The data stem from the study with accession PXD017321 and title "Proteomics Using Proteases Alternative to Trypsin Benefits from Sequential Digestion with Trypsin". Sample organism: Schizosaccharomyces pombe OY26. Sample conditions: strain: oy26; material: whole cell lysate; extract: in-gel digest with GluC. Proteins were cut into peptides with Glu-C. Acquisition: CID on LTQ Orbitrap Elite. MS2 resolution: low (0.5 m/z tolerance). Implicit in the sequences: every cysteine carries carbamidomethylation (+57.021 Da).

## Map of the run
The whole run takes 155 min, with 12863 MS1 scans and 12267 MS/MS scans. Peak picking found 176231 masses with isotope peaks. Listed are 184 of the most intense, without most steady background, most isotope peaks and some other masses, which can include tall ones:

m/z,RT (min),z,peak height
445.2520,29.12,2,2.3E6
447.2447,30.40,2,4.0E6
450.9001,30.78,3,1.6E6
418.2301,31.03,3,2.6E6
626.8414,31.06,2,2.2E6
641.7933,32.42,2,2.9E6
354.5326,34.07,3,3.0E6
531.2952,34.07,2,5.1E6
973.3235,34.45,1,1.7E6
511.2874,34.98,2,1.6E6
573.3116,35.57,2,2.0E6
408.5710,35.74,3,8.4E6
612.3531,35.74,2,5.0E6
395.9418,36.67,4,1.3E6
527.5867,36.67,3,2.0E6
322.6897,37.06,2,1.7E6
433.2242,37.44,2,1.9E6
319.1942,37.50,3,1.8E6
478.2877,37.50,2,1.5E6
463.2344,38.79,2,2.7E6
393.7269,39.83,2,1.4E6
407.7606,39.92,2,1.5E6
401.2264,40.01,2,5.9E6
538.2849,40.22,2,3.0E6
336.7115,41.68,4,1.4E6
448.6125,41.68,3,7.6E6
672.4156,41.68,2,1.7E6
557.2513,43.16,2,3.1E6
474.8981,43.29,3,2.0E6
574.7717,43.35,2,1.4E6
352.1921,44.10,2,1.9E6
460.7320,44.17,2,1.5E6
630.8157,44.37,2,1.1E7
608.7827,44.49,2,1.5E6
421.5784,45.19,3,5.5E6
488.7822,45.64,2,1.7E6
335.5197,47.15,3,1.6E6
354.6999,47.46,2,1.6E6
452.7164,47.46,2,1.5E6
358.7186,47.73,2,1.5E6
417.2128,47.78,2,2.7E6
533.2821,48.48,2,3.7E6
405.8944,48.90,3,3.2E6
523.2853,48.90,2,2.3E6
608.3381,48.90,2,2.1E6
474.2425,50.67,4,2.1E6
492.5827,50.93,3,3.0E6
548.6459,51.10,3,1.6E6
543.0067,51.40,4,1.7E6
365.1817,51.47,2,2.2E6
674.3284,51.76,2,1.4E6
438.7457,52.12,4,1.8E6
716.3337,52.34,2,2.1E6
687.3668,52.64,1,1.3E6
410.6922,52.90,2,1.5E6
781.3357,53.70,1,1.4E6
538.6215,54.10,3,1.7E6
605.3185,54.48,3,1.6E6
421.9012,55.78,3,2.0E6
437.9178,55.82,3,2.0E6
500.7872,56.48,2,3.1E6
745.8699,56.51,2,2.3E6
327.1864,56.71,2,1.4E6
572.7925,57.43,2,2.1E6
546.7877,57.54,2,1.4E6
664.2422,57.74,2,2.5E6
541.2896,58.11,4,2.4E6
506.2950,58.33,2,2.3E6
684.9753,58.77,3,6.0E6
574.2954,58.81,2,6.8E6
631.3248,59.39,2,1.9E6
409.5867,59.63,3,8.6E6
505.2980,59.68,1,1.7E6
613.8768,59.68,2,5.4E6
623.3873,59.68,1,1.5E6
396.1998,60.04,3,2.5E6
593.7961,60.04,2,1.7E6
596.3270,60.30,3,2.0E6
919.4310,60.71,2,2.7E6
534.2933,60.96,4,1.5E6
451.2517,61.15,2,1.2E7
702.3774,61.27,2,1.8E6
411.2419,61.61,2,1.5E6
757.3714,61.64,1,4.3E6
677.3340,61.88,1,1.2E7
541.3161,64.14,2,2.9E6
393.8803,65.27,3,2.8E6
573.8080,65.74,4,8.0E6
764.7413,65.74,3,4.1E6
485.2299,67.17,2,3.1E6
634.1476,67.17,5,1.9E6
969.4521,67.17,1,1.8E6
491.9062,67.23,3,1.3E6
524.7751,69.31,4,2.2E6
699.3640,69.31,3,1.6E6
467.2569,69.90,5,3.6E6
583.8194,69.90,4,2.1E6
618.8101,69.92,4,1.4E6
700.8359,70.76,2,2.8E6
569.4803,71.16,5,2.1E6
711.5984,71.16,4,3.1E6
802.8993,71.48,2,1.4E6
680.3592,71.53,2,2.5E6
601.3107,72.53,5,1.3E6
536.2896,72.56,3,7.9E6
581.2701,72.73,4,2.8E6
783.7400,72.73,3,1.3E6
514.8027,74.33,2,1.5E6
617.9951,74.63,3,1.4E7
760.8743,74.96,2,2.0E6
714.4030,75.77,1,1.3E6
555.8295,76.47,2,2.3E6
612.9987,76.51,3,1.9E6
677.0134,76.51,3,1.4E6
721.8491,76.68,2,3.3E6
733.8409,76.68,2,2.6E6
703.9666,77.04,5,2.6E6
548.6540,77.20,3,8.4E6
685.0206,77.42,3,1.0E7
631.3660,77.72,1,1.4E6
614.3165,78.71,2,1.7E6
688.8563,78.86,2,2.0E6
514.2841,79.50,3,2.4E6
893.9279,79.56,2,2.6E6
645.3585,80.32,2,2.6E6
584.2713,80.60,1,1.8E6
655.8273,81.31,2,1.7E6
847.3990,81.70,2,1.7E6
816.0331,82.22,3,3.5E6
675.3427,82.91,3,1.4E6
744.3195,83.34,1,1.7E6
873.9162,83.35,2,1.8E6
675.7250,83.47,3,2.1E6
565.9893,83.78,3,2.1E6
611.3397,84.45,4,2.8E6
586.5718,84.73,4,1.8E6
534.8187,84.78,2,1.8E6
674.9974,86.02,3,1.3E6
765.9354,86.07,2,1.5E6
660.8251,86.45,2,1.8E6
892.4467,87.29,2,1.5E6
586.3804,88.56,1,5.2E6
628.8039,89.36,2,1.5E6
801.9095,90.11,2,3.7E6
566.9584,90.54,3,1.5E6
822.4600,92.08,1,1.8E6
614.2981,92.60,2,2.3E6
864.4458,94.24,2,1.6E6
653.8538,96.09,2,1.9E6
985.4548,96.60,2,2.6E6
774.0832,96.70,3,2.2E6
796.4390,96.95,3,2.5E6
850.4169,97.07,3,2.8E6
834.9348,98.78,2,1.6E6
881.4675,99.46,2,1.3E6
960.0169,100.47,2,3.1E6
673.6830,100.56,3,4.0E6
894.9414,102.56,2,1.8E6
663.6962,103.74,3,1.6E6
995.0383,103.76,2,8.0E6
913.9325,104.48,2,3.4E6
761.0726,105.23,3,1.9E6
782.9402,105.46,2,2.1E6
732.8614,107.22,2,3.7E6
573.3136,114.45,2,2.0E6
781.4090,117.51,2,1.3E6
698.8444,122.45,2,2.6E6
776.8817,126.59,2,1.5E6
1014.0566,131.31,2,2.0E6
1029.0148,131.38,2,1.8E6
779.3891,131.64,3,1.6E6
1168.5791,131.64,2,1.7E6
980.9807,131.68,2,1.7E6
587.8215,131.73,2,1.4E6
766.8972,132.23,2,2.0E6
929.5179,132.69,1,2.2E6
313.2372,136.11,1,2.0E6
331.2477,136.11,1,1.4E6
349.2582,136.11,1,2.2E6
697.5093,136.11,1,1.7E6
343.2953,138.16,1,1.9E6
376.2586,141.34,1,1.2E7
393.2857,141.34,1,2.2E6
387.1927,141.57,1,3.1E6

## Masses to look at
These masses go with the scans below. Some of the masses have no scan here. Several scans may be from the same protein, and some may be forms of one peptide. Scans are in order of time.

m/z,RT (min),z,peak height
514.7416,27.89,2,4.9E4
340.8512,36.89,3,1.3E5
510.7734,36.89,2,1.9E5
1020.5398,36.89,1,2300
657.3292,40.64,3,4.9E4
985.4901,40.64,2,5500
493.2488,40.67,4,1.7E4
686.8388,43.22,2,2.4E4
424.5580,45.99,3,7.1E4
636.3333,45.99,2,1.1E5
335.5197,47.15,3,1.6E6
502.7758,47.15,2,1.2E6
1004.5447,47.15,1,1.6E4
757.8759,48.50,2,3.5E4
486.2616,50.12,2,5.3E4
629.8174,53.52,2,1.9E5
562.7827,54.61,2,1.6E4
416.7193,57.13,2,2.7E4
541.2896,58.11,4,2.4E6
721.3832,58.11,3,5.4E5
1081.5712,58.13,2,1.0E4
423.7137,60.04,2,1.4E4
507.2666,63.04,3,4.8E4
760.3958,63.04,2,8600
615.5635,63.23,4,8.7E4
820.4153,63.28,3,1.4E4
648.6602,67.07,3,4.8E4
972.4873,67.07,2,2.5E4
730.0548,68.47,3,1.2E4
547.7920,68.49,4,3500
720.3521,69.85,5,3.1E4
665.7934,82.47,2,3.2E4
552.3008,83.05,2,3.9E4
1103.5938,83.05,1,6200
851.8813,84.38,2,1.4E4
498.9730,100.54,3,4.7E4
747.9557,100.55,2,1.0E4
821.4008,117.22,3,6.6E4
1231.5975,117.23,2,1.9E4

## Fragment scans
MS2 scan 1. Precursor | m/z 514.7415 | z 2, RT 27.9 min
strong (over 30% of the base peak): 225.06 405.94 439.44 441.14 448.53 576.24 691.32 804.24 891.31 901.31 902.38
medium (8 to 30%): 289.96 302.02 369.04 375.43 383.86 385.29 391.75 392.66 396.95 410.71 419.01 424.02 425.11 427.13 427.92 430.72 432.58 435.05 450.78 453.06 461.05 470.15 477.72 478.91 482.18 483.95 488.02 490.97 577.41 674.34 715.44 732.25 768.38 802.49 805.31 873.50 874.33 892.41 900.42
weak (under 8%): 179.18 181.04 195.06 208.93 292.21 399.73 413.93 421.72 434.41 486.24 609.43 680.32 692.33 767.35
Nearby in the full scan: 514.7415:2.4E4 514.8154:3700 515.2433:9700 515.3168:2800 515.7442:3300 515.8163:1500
Assigned peaks: 576.24 y5+; 691.32 y6+ +D; 804.24 y7+ +I; 891.31 y8+ +S; 225.06 b2+ +HS; 453.06 b4+ +ID; 609.43 b5+ +R; 680.32 b6+ +A; 767.35 b7+ +S; 874.33 y8-NH3+; 435.05 b4-H2O+; 577.41 y5+ iso1; 692.33 y6+ iso1; 805.31 y7+ iso1; 892.41 y8+ iso1
First choice: HSIDRASQD (confidence 99%)

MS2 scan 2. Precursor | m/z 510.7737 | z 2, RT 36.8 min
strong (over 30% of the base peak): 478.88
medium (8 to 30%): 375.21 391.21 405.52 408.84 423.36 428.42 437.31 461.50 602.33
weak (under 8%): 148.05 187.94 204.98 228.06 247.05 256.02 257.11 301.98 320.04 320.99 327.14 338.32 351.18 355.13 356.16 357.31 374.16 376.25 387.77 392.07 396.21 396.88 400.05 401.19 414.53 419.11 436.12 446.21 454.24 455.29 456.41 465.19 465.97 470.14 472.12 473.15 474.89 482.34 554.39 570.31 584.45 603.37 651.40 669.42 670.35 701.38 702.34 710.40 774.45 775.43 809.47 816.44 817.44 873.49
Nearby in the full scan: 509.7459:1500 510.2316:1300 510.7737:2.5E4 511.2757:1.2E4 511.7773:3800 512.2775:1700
Assigned peaks: 148.05 y1+ +E; 247.05 y2+ +V; 375.21 y3+ +K; 602.33 y5+ +VK; 701.38 y6+ +V; 816.44 y7+ +D; 408.84 y7++; 482.34 y8++ +M[+15.9949]; 204.98 b2+ +GM[+15.9949]; 320.04 b3+ +D; 419.11 b4+ +V; 774.45 b7+ +VKK; 873.49 b8+ +V; 437.31 b8++; 428.42 b8-H2O++; 391.21 a4+; 376.25 y3+ iso1; 603.37 y5+ iso1; 702.34 y6+ iso1; 775.43 b7+ iso1; 817.44 y7+ iso1
First choice: GM[+15.9949]DVVKKVE (confidence 99%)

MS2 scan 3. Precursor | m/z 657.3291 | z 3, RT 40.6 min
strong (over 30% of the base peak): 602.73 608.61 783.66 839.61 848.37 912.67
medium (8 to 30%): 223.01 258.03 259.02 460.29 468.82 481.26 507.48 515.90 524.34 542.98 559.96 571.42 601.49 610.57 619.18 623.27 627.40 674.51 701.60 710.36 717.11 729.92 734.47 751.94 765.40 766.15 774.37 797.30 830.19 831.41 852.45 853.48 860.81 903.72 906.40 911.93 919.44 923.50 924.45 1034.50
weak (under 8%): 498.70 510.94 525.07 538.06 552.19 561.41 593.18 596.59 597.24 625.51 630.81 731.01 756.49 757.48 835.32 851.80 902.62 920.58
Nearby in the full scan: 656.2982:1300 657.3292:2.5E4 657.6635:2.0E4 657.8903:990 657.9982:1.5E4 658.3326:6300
Assigned peaks: 552.19 y4+; 623.27 y5+ +A; 852.45 y7+ +TK; 923.50 y8+ +A; 619.18 y11++ +NAQ; 860.81 y15++; 734.47 b6+; 919.44 b8+ +NA; 460.29 b8++; 524.34 b9++ +Q; 559.96 b10++ +A; 610.57 b11++ +T; 783.66 b14++ +KAF; 911.93 b16++ +EQ; 608.61 b16+++; 835.32 y7-NH3+; 601.49 b11-H2O++; 848.37 b7+ or b15++; 853.48 y7+ iso1; 920.58 b8+ iso1; 924.45 y8+ iso1
First choice: SYKRAQNAQATKAFEQE (confidence 99%)

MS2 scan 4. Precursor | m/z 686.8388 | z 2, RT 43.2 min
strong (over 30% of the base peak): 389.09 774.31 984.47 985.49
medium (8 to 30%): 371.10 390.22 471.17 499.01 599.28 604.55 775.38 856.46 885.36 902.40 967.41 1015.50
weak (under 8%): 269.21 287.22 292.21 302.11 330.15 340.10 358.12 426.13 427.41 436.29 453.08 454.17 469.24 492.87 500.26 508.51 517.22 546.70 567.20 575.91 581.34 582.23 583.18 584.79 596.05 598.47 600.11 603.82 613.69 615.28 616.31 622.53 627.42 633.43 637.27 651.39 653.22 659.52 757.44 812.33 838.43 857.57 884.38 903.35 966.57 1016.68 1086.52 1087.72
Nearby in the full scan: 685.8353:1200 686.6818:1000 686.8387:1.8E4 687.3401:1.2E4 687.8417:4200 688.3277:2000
Assigned peaks: 292.21 y3+ +SGE; 389.09 y4+ +P; 517.22 y5+ +Q; 774.31 y7+ +KE; 902.40 y8+ +Q; 1015.50 y9+ +L; 1086.52 y10+ +A; 287.22 b3+ +ATN; 358.12 b4+ +A; 471.17 b5+ +L; 599.28 b6+ +Q; 856.46 b8+ +KE; 984.47 b9+ +Q; 371.10 y4-H2O+; 884.38 y8-H2O+; 885.36 y8-NH3+; 340.10 b4-H2O+; 454.17 b5-NH3+; 581.34 b6-H2O+; 838.43 b8-H2O+; 967.41 b9-NH3+; 330.15 a4+; 390.22 y4+ iso1; 600.11 b6+ iso1; 775.38 y7+ iso1; 857.57 b8+ iso1; 903.35 y8+ iso1; 985.49 b9+ iso1; 1016.68 y9+ iso1; 1087.72 y10+ iso1
First choice: ATNALQKEQPSGE (confidence 99%)

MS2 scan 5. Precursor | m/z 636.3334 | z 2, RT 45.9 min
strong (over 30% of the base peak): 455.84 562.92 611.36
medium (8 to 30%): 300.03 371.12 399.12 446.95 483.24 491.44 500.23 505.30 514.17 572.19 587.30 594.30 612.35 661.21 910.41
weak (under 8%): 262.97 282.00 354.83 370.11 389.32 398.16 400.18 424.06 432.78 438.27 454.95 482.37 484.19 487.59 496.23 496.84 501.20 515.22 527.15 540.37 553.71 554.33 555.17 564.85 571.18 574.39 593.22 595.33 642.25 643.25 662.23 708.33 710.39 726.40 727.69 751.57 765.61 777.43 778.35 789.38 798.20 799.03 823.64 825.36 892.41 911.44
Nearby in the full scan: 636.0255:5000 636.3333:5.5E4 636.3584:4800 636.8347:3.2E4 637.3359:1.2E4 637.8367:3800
Assigned peaks: 262.97 y2+ +DE; 661.21 y6+; 789.38 y7+ +K; 370.11 b3+ +RVN; 483.24 b4+ +I; 611.36 b5+ +K; 708.33 b6+ +P; 910.41 b8+ +SD; 455.84 b8++; 505.30 b9++ +V; 562.92 b10++ +D; 594.30 b5-NH3+; 777.43 b7-H2O+; 778.35 b7-NH3+; 892.41 b8-H2O+; 484.19 b4+ iso1; 595.33 b5-NH3+ iso1; 612.35 b5+ iso1; 662.23 y6+ iso1; 911.44 b8+ iso1
First choice: RVNIKPSDVDE (confidence 99%)

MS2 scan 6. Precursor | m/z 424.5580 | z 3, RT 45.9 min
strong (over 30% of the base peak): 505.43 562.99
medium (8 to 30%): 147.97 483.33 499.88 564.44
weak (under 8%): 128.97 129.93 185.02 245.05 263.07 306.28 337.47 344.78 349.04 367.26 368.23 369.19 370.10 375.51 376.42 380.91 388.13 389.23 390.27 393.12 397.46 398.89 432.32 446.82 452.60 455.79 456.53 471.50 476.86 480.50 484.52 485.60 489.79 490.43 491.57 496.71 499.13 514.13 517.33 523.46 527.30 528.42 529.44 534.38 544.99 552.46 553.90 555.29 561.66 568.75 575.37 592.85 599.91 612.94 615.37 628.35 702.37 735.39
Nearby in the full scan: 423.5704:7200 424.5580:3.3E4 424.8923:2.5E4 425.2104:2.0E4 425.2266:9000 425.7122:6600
Same neutral mass as scan 5, at another charge and at about the same time. Shared peaks include scan 5's b4+, b8++, b9++, b10++ and y2+.
Assigned peaks: 147.97 y1+ +E; 263.07 y2+ +D; 564.44 y5+ +SDV; 483.33 b4+; 306.28 b5++ +K; 455.79 b8++ +PSD; 505.43 b9++ +V; 562.99 b10++ +D; 245.05 y2-H2O+; 499.88 y9-H2O++; 484.52 b4+ iso1
First choice: RVNIKPSDVDE (confidence 99%)

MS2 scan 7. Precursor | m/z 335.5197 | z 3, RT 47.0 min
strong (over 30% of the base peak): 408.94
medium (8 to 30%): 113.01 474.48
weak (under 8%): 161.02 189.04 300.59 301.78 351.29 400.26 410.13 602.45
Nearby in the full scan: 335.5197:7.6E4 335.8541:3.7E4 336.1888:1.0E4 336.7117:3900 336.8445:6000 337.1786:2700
Against scan 2, the neutral mass is about 16.00 Da lighter. Recurring here: scan 2's y5+ and y7++. Moved by the same mass, divided by the ion's charge: that scan's b2+ to 189.04, y8++ to 474.48.
Assigned peaks: 602.45 y5+; 351.29 y6++ +V; 408.94 y7++ +D; 474.48 y8++ +M; 189.04 b2+ +GM; 161.02 a2+
First choice: GMDVVKKVE (confidence 99%)

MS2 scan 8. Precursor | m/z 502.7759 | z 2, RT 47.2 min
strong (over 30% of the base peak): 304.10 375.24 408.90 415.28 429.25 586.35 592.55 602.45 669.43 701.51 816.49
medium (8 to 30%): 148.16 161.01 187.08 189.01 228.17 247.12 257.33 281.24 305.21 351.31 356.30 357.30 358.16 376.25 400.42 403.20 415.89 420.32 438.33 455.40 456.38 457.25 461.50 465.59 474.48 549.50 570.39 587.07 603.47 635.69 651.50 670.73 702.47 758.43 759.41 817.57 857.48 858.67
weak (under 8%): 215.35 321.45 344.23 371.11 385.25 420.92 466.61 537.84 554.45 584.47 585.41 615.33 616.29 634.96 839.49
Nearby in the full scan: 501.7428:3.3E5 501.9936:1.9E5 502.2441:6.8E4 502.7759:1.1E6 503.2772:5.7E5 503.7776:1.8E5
Same neutral mass as scan 7, in a different charge state and at about the same time. Shared peaks include that scan's b2+, y5+, y6++, y7++ and y8++.
Assigned peaks: 148.16 y1+ +E; 247.12 y2+ +V; 375.24 y3+ +K; 602.45 y5+ +VK; 701.51 y6+ +V; 351.31 y6++; 816.49 y7+ +D; 408.90 y7++; 474.48 y8++ +M; 189.01 b2+ +GM; 304.10 b3+ +D; 403.20 b4+ +V; 758.43 b7+ +VKK; 857.48 b8+ +V; 429.25 b8++; 358.16 y3-NH3+; 584.47 y5-H2O+; 385.25 b4-H2O+; 839.49 b8-H2O+; 161.01 a2+; 376.25 y3+ iso1; 603.47 y5+ iso1; 702.47 y6+ iso1; 759.41 b7+ iso1; 817.57 y7+ iso1; 858.67 b8+ iso1
First choice: GMDVVKKVE (confidence 99%)

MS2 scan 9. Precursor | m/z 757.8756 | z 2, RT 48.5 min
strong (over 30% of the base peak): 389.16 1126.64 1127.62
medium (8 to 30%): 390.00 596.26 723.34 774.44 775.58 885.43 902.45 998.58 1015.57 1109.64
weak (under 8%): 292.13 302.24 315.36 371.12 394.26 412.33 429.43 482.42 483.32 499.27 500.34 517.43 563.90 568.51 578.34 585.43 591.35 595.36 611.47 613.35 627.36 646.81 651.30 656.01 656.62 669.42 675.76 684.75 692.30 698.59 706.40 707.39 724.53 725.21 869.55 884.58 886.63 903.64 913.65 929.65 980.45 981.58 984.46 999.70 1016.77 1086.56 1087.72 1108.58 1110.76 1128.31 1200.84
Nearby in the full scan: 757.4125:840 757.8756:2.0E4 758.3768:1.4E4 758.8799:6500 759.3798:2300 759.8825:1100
Against scan 4, the neutral mass is about 142.07 Da heavier. The peaks in common include that scan's y3+, y4+, y7+, y8+, y9+ and y10+. Shifted by that mass: scan 4's b5+ to 613.35 (b7+ here), b8+ to 998.58 (b10+ here), b9+ to 1126.64 (b11+ here).
Assigned peaks: 292.13 y3+ +SGE; 389.16 y4+ +P; 774.44 y7+ +KEQ; 902.45 y8+ +Q; 1015.57 y9+ +L; 1086.56 y10+ +A; 315.36 b4+; 613.35 b7+ +NAL; 869.55 b9+ +QK; 998.58 b10+ +E; 1126.64 b11+ +Q; 885.43 y8-NH3+; 412.33 b5-NH3+; 482.42 b6-H2O+; 483.32 b6-NH3+; 595.36 b7-H2O+; 596.26 b7-NH3+; 723.34 b8-H2O+; 1108.58 b11-H2O+; 1109.64 b11-NH3+; 585.43 a7+; 390.00 y4+ iso1; 775.58 y7+ iso1; 886.63 y8-NH3+ iso1; 903.64 y8+ iso1; 999.70 b10+ iso1; 1087.72 y10+ iso1; 1110.76 b11-NH3+ iso1; 1127.62 b11+ iso1
First choice: AAATNALQKEQPSGE (confidence 99%)

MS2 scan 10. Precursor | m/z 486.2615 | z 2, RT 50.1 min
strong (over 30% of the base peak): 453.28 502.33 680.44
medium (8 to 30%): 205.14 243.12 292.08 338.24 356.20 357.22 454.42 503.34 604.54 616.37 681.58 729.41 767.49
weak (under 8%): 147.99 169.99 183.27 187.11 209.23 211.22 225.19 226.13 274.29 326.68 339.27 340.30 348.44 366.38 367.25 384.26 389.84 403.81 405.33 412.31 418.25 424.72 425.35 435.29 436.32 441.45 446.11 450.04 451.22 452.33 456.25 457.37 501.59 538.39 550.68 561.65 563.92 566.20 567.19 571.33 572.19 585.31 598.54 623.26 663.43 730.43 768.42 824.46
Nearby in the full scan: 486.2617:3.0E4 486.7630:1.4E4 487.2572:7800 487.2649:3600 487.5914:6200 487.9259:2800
Assigned peaks: 147.99 y1+ +E; 205.14 y2+ +G; 292.08 y3+ +S; 502.33 y5+ +PI; 616.37 y6+ +N; 729.41 y7+ +I; 243.12 b2+ +NK; 356.20 b3+ +I; 680.44 b6+ +NPI; 767.49 b7+ +S; 824.46 b8+ +G; 187.11 y2-H2O+; 225.19 b2-H2O+; 226.13 b2-NH3+; 338.24 b3-H2O+; 452.33 b4-H2O+; 453.28 b4-NH3+; 663.43 b6-NH3+; 454.42 b4-NH3+ iso1; 503.34 y5+ iso1; 681.58 b6+ iso1; 730.43 y7+ iso1; 768.42 b7+ iso1
First choice: NKINPISGE (confidence 99%)

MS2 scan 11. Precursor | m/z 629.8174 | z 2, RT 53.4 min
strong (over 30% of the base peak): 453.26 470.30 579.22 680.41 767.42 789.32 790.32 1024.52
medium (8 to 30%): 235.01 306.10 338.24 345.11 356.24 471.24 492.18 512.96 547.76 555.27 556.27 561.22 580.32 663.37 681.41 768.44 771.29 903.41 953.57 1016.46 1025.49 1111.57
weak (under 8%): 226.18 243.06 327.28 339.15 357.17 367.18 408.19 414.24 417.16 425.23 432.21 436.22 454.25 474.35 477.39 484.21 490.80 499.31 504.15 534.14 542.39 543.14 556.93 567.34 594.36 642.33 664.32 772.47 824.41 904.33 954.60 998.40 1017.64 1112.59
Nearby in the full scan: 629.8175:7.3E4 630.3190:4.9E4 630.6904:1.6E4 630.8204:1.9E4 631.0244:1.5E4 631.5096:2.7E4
Compared with scan 10, this peptide measures about 287.11 Da heavier. The peaks in common include scan 10's b2+, b3+, b6+, b7+ and b8+. Moved by the same mass: scan 10's y2+ to 492.18 (y5+ here), y3+ to 579.22 (y6+ here), y5+ to 789.32 (y8+ here), y6+ to 903.41 (y9+ here), y7+ to 1016.46 (y10+ here).
Assigned peaks: 235.01 y2+ +SE; 306.10 y3+ +A; 492.18 y5+ +GE; 579.22 y6+ +S; 789.32 y8+ +PI; 903.41 y9+ +N; 1016.46 y10+ +I; 243.06 b2+ +NK; 356.24 b3+ +I; 470.30 b4+ +N; 567.34 b5+ +P; 680.41 b6+ +I; 767.42 b7+ +S; 824.41 b8+ +G; 953.57 b9+ +E; 1024.52 b10+ +A; 512.96 b10++; 1111.57 b11+ +S; 556.27 b11++; 417.16 y4-H2O+; 561.22 y6-H2O+; 771.29 y8-H2O+; 998.40 y10-H2O+; 226.18 b2-NH3+; 338.24 b3-H2O+; 453.26 b4-NH3+; 663.37 b6-NH3+; 357.17 b3+ iso1; 454.25 b4-NH3+ iso1; 471.24 b4+ iso1; 580.32 y6+ iso1; 664.32 b6-NH3+ iso1; 681.41 b6+ iso1; 768.44 b7+ iso1; 772.47 y8-H2O+ iso1; 790.32 y8+ iso1; 904.33 y9+ iso1; 954.60 b9+ iso1; 1017.64 y10+ iso1; 1025.49 b10+ iso1; 1112.59 b11+ iso1
First choice: NKINPISGEASE (confidence 99%)

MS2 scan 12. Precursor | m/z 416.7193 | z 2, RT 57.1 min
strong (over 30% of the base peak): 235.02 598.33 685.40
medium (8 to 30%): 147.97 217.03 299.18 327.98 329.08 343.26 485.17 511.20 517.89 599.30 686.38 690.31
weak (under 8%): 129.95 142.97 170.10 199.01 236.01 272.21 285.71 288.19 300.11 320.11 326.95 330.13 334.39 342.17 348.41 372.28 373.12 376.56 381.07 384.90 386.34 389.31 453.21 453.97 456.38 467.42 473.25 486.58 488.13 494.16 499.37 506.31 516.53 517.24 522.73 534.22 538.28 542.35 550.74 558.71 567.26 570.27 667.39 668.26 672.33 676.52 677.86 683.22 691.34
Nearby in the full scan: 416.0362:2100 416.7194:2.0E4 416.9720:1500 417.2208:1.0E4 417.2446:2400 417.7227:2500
Assigned peaks: 147.97 y1+ +E; 235.02 y2+ +S; 534.22 y4+ +WL; 690.31 y5+ +R; 142.97 b2+ +AA; 299.18 b3+ +R; 485.17 b4+ +W; 598.33 b5+ +L; 685.40 b6+ +S; 343.26 b6++; 217.03 y2-H2O+; 672.33 y5-H2O+; 667.39 b6-H2O+; 599.30 b5+ iso1; 686.38 b6+ iso1; 691.34 y5+ iso1
First choice: AARWLSE (confidence 99%)

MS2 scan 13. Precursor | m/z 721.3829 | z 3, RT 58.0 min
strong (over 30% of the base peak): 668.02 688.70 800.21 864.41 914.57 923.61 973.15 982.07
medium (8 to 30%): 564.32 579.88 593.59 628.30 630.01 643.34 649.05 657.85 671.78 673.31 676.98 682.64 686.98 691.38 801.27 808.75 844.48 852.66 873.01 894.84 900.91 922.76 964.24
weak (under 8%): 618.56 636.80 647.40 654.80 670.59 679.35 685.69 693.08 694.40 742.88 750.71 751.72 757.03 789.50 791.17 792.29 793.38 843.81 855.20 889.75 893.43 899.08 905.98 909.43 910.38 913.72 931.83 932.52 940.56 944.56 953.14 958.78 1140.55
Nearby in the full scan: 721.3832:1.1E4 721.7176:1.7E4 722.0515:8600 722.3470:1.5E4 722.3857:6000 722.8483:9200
Assigned peaks: 564.32 y5+; 679.35 y6+ +D; 694.40 y12++; 852.66 y16++; 953.14 y18++ +SN; 579.88 b12++; 800.21 b16++; 864.41 b17++ +K; 682.64 b20+++ +CGT
First choice: SLGSNSGATRARIVIDKCGTV (confidence 99%)

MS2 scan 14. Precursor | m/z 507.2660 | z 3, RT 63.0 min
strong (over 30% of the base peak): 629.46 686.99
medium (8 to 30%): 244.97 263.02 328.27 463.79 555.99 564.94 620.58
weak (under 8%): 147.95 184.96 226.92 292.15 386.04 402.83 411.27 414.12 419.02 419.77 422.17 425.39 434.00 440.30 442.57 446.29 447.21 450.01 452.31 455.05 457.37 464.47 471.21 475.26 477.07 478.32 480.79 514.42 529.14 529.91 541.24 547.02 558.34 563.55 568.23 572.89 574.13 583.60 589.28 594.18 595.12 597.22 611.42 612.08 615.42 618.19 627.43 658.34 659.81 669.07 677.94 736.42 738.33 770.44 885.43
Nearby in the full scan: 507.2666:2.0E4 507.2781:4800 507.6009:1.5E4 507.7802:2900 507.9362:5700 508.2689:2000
Assigned peaks: 147.95 y1+ +E; 263.02 y2+ +D; 594.18 y5+ +TTE; 627.43 b6+; 463.79 b9++ +DAI; 564.94 b11++ +TT; 629.46 b12++ +E; 686.99 b13++ +D; 555.99 b11-H2O++; 620.58 b12-H2O++; 244.97 y2-H2O+ or a3+; 595.12 y5+ iso1
First choice: GKSLKLDAITTEDE (confidence 99%)

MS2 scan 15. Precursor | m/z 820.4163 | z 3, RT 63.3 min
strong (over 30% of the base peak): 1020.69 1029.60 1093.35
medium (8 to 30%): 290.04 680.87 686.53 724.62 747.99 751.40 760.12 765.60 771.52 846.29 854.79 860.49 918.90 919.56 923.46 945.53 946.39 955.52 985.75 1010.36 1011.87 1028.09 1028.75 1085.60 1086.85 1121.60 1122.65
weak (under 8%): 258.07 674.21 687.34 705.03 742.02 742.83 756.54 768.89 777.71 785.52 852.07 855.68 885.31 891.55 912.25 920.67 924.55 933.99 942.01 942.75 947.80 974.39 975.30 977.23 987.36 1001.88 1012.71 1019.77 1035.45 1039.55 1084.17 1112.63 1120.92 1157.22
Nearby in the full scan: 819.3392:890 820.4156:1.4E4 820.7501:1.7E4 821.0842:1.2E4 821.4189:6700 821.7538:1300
Against scan 3, the neutral mass is about 489.26 Da heavier. Shared peaks include that scan's y8+ and y15++. Moved by the same mass, divided by the ion's charge: scan 3's b8++ to 705.03 (b13++ here), b9++ to 768.89 (b14++ here), b11++ to 854.79 (b16++ here), b14++ to 1028.09 (b19++ here), b16+++ to 771.52 (b21+++ here).
Assigned peaks: 751.40 y6+; 923.46 y8+ +AT; 860.49 y15++; 942.01 y16++ +Y; 985.75 y17++ +S; 686.53 y18+++ +S; 1085.60 y19++ +I; 747.99 y20+++ +A; 290.04 b3+ +AFA; 705.03 b13++; 768.89 b14++ +Q; 854.79 b16++ +AT; 918.90 b17++ +K; 1028.09 b19++ +AF; 771.52 b21+++ +EQ; 258.07 y2-H2O+; 760.12 b14-H2O++; 945.53 b18-H2O++; 924.55 y8+ iso1
First choice: AFAISSYKRAQNAQATKAFEQE (confidence 99%)

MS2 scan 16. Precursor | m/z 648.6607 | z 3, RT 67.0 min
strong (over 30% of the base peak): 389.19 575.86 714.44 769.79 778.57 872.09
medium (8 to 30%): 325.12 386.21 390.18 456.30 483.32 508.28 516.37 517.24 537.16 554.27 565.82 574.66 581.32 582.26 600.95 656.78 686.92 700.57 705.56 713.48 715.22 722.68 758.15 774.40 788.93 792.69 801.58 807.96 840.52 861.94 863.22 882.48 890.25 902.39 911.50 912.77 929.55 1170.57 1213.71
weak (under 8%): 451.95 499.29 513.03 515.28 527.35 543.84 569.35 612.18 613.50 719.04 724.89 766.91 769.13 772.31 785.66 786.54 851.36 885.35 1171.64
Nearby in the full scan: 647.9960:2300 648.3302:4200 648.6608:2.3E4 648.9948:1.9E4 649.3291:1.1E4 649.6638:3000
Relative to scan 9, this peptide measures about 429.22 Da heavier. Recurring here: that scan's y4+, y7+ and y8+.
Assigned peaks: 389.19 y4+; 774.40 y7+ +KEQ; 902.39 y8+ +Q; 451.95 y8++; 508.28 y9++ +L; 543.84 y10++ +A; 600.95 y11++ +N; 686.92 y13++ +AT; 722.68 y14++ +A; 758.15 y15++ +A; 801.58 y16++ +S; 929.55 b11+; 1170.57 b13+ +LQ; 714.44 b15++ +KE; 778.57 b16++ +Q; 499.29 y5-H2O+; 885.35 y8-NH3+; 713.48 y14-H2O++; 325.12 b4-H2O+; 483.32 b6-H2O+; 554.27 b7-H2O+; 911.50 b11-H2O+; 456.30 b11-H2O++; 705.56 b15-H2O++; 769.79 b16-H2O++ or b16-NH3++; 390.18 y4+ iso1; 1171.64 b13+ iso1
First choice: AATVSAAATNALQKEQPSGE (confidence 99%)

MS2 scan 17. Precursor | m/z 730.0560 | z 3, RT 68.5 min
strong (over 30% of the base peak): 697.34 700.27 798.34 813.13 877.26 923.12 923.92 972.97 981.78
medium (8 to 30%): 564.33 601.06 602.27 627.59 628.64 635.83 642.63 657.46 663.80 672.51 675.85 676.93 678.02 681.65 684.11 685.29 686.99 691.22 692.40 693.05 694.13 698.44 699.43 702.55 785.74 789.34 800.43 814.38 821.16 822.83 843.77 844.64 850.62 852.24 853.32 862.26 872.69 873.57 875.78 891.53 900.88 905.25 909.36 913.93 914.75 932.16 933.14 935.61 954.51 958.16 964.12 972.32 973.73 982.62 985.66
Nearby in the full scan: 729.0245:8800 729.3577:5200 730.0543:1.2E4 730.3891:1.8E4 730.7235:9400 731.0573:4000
Compared with scan 13, the neutral mass is about 26.02 Da heavier. Shared peaks include scan 13's y5+. Moved by the same mass, divided by the ion's charge: scan 13's b16++ to 813.13, b17++ to 877.26.
Assigned peaks: 564.33 y5+; 891.53 y8+ +VID; 981.78 y19++; 700.27 b8+; 813.13 b16++; 877.26 b17++ +K; 985.66 b19++ +CG
First choice: [+26.0157]-SLGSNSGATRARIVIDKCGTV (confidence 85%)

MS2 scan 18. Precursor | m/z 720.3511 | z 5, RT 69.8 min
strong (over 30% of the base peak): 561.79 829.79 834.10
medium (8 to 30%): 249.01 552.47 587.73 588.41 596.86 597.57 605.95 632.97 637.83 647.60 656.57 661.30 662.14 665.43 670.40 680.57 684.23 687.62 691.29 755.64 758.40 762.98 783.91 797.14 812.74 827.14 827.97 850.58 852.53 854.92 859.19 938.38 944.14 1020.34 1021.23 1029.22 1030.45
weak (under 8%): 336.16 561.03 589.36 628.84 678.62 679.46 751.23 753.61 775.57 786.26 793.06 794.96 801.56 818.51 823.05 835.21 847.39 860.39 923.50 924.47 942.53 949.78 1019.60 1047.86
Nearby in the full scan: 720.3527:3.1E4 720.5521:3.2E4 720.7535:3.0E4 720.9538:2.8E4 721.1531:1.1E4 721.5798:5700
Against scan 3, this peptide measures about 1627.75 Da heavier. Shared peaks include that scan's y4+, y7+ and y8+.
Assigned peaks: 552.47 y4+; 751.23 y6+ +KA; 852.53 y7+ +T; 923.50 y8+ +A; 561.79 y10++ +AQ; 1029.22 y18++; 605.95 b11++; 249.01 b2-H2O+; 336.16 b3-H2O+
First choice: EHSIDRASQDAFAISSYKRAQNAQATKAFEQE (confidence 90%)

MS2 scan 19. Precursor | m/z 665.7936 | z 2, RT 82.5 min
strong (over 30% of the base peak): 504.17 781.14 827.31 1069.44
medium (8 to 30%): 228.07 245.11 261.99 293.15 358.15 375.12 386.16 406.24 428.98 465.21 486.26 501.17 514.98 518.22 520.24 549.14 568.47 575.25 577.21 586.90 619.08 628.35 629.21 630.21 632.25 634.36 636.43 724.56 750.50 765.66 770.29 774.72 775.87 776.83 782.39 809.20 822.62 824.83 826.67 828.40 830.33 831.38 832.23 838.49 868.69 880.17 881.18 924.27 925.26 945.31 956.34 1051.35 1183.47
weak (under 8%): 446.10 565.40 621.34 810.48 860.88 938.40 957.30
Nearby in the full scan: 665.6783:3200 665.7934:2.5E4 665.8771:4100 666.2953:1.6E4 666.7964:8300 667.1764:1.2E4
Assigned peaks: 261.99 y2+ +NE; 375.12 y3+ +I; 504.17 y4+ +E; 830.33 y6+ +YY; 945.31 y7+ +D; 386.16 b4+; 501.17 b5+ +D; 827.31 b7+ +YY; 956.34 b8+ +E; 1069.44 b9+ +I; 1183.47 b10+ +N; 809.20 b7-H2O+; 938.40 b8-H2O+; 1051.35 b9-H2O+; 358.15 a4+ or y3-NH3+; 828.40 b7+ iso1; 831.38 y6+ iso1; 957.30 b8+ iso1
First choice: ASQVDYYEINE (confidence 99%)

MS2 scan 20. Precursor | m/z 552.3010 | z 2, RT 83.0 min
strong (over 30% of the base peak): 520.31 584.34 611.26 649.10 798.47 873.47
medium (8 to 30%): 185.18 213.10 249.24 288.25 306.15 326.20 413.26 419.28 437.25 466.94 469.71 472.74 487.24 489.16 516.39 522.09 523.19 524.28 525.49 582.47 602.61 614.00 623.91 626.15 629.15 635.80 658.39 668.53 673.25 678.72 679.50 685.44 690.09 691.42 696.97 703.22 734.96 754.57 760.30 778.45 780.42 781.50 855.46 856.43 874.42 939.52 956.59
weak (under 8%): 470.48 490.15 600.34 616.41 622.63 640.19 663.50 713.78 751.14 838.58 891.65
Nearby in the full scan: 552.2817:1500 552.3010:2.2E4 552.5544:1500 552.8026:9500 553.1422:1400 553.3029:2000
Assigned peaks: 249.24 y2+ +TE; 306.15 y3+ +G; 419.28 y4+ +I; 520.31 y5+ +T; 691.42 y7+ +GN; 778.45 y8+ +S; 891.65 y9+ +L; 213.10 b2+ +IV; 326.20 b3+ +L; 413.26 b4+ +S; 584.34 b6+ +GN; 685.44 b7+ +T; 798.47 b8+ +I; 855.46 b9+ +G; 956.59 b10+ +T; 616.41 y6-H2O+; 780.42 b8-H2O+; 781.50 b8-NH3+; 838.58 b9-NH3+; 939.52 b10-NH3+; 185.18 a2+; 856.43 b9+ iso1
First choice: IVLSGNTIGTE (confidence 99%)

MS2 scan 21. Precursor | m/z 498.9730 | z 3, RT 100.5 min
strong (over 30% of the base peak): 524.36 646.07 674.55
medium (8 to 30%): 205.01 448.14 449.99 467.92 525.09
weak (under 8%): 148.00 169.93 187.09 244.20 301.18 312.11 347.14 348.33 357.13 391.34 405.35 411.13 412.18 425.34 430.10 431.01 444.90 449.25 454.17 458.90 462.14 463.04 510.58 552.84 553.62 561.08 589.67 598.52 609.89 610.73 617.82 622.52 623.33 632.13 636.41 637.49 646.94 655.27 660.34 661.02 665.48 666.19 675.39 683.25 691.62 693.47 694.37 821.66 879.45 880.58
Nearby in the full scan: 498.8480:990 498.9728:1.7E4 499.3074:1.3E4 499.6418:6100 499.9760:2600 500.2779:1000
Assigned peaks: 148.00 y1+ +E; 205.01 y2+ +G; 448.14 y4+ +GW; 561.08 y5+ +I; 691.62 y13++; 412.18 b4+; 693.47 b7+ +PLA; 467.92 b9++ +KI; 524.36 b10++ +I; 552.84 b11++ +G; 646.07 b12++ +W; 449.99 b13+++ +G; 430.10 y4-H2O+; 674.55 b13++ or y6+; 449.25 y4+ iso1; 694.37 b7+ iso1
First choice: LGLKPLAKIIGWGE (confidence 99%)

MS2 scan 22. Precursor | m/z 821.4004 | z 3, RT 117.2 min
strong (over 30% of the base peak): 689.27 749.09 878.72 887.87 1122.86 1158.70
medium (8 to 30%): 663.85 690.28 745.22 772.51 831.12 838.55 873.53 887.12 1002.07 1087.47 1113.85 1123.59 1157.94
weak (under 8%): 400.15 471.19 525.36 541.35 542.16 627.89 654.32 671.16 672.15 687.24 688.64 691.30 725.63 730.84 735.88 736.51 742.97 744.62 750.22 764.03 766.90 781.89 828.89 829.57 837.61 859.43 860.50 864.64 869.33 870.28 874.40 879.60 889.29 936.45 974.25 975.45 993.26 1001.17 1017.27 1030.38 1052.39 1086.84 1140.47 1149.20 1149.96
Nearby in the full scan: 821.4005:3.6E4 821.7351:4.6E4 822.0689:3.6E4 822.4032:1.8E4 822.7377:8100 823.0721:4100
Assigned peaks: 689.27 y7+; 859.43 y9+ +GL; 627.89 b12++; 663.85 b13++ +A; 745.22 b14++ +Y; 831.12 b16++ +DG; 887.87 b17++ +L; 1087.47 b21++; 1122.86 b22++ +A; 1157.94 b23++ +A; 878.72 b17-H2O++; 690.28 y7+ iso1; 860.50 y9+ iso1
First choice: LVDGLLRDGLSDAYDGLPMGNAAE (confidence 99%)

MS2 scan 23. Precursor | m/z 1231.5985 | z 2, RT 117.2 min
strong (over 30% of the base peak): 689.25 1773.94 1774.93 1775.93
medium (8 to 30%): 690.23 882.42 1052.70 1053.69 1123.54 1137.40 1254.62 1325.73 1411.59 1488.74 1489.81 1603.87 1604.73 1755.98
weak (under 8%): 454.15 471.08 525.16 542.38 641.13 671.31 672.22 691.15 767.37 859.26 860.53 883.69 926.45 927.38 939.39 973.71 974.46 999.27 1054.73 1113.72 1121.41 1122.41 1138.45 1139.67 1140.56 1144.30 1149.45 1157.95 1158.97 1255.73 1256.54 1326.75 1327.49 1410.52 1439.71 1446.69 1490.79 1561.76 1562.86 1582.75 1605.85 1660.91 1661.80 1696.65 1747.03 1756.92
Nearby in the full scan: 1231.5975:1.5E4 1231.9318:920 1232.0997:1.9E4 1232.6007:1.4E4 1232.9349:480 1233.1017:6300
Assigned peaks: 689.25 y7+; 859.26 y9+ +GL; 974.46 y10+ +D; 1137.40 y11+ +Y; 1410.52 y14+ +SDA; 926.45 y18++; 767.37 b7+; 882.42 b8+ +D; 939.39 b9+ +G; 1052.70 b10+ +L; 1139.67 b11+ +S; 1254.62 b12+ +D; 1325.73 b13+ +A; 1488.74 b14+ +Y; 1603.87 b15+ +D; 1660.91 b16+ +G; 1773.94 b17+ +L; 671.31 y7-H2O+; 672.22 y7-NH3+; 1755.98 b17-H2O+; 690.23 y7+ iso1; 1053.69 b10+ iso1; 1138.45 y11+ iso1; 1140.56 b11+ iso1; 1255.73 b12+ iso1; 1326.75 b13+ iso1; 1489.81 b14+ iso1; 1604.73 b15+ iso1; 1661.80 b16+ iso1; 1774.93 b17+ iso1
First choice: LVDGLLRDGLSDAYDGLPMGNAAE (confidence 99%)

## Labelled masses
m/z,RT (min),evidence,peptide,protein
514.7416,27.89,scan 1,HSIDRASQD,erg10
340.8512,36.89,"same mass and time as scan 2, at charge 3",GM[+15.9949]DVVKKVE,ppi1
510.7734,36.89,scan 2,GM[+15.9949]DVVKKVE,ppi1
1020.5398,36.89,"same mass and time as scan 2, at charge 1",GM[+15.9949]DVVKKVE,ppi1
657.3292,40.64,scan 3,SYKRAQNAQATKAFEQE,erg10
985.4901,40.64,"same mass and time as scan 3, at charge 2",SYKRAQNAQATKAFEQE,erg10
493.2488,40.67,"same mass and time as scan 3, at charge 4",SYKRAQNAQATKAFEQE,erg10
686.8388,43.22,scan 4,ATNALQKEQPSGE,cox5
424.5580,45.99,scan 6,RVNIKPSDVDE,erg10
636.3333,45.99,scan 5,RVNIKPSDVDE,erg10
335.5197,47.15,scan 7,GMDVVKKVE,ppi1
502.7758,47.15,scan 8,GMDVVKKVE,ppi1
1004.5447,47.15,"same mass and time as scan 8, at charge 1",GMDVVKKVE,ppi1
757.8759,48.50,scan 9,AAATNALQKEQPSGE,cox5
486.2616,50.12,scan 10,NKINPISGE,cox5
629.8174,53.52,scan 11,NKINPISGEASE,cox5
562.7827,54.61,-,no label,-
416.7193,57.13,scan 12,AARWLSE,rna1
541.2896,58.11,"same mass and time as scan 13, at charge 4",SLGSNSGATRARIVIDKCGTV,ppi1
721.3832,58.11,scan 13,SLGSNSGATRARIVIDKCGTV,ppi1
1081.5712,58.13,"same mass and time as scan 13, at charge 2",SLGSNSGATRARIVIDKCGTV,ppi1
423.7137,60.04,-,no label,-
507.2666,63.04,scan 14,GKSLKLDAITTEDE,rna1
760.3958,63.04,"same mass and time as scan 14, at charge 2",GKSLKLDAITTEDE,rna1
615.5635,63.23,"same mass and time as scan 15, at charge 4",AFAISSYKRAQNAQATKAFEQE,erg10
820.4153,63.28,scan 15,AFAISSYKRAQNAQATKAFEQE,erg10
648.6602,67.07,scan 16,AATVSAAATNALQKEQPSGE,cox5
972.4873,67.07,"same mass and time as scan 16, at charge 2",AATVSAAATNALQKEQPSGE,cox5
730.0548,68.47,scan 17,[+26.0157]-SLGSNSGATRARIVIDKCGTV,ppi1
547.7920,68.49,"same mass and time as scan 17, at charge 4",[+26.0157]-SLGSNSGATRARIVIDKCGTV,ppi1
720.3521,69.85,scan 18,EHSIDRASQDAFAISSYKRAQNAQATKAFEQE,erg10
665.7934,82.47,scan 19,ASQVDYYEINE,erg10
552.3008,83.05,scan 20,IVLSGNTIGTE,rna1
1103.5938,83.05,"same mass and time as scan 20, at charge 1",IVLSGNTIGTE,rna1
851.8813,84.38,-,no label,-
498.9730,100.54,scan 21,LGLKPLAKIIGWGE,erg10
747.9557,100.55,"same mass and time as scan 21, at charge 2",LGLKPLAKIIGWGE,erg10
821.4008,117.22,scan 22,LVDGLLRDGLSDAYDGLPMGNAAE,erg10
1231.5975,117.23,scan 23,LVDGLLRDGLSDAYDGLPMGNAAE,erg10

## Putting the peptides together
- Scans 1, 3, 5, 6, 15, 18, 19, 21, 22 and 23: 8 peptides of Acetyl-CoA acetyltransferase (erg10, Q9UQW6). These scans cover residues 42-52, 141-164, 169-200, 270-283 and 310-320 of its 395 residues.
- Scans 2, 7, 8, 13 and 17: 2 peptides of Peptidyl-prolyl cis-trans isomerase (ppi1, P18253). These scans cover residues 133-162 of its 162 residues.
- Scans 4, 9, 10, 11 and 16: 5 peptides of Cytochrome c oxidase polypeptide 5, mitochondrial (cox5, O74988). These scans cover residues 21-40 and 154-165 of its 186 residues.
- Scans 12, 14 and 20: 3 peptides of Ran GTPase-activating protein 1 (rna1, P41391). These scans cover residues 8-21 and 37-54 of its 386 residues.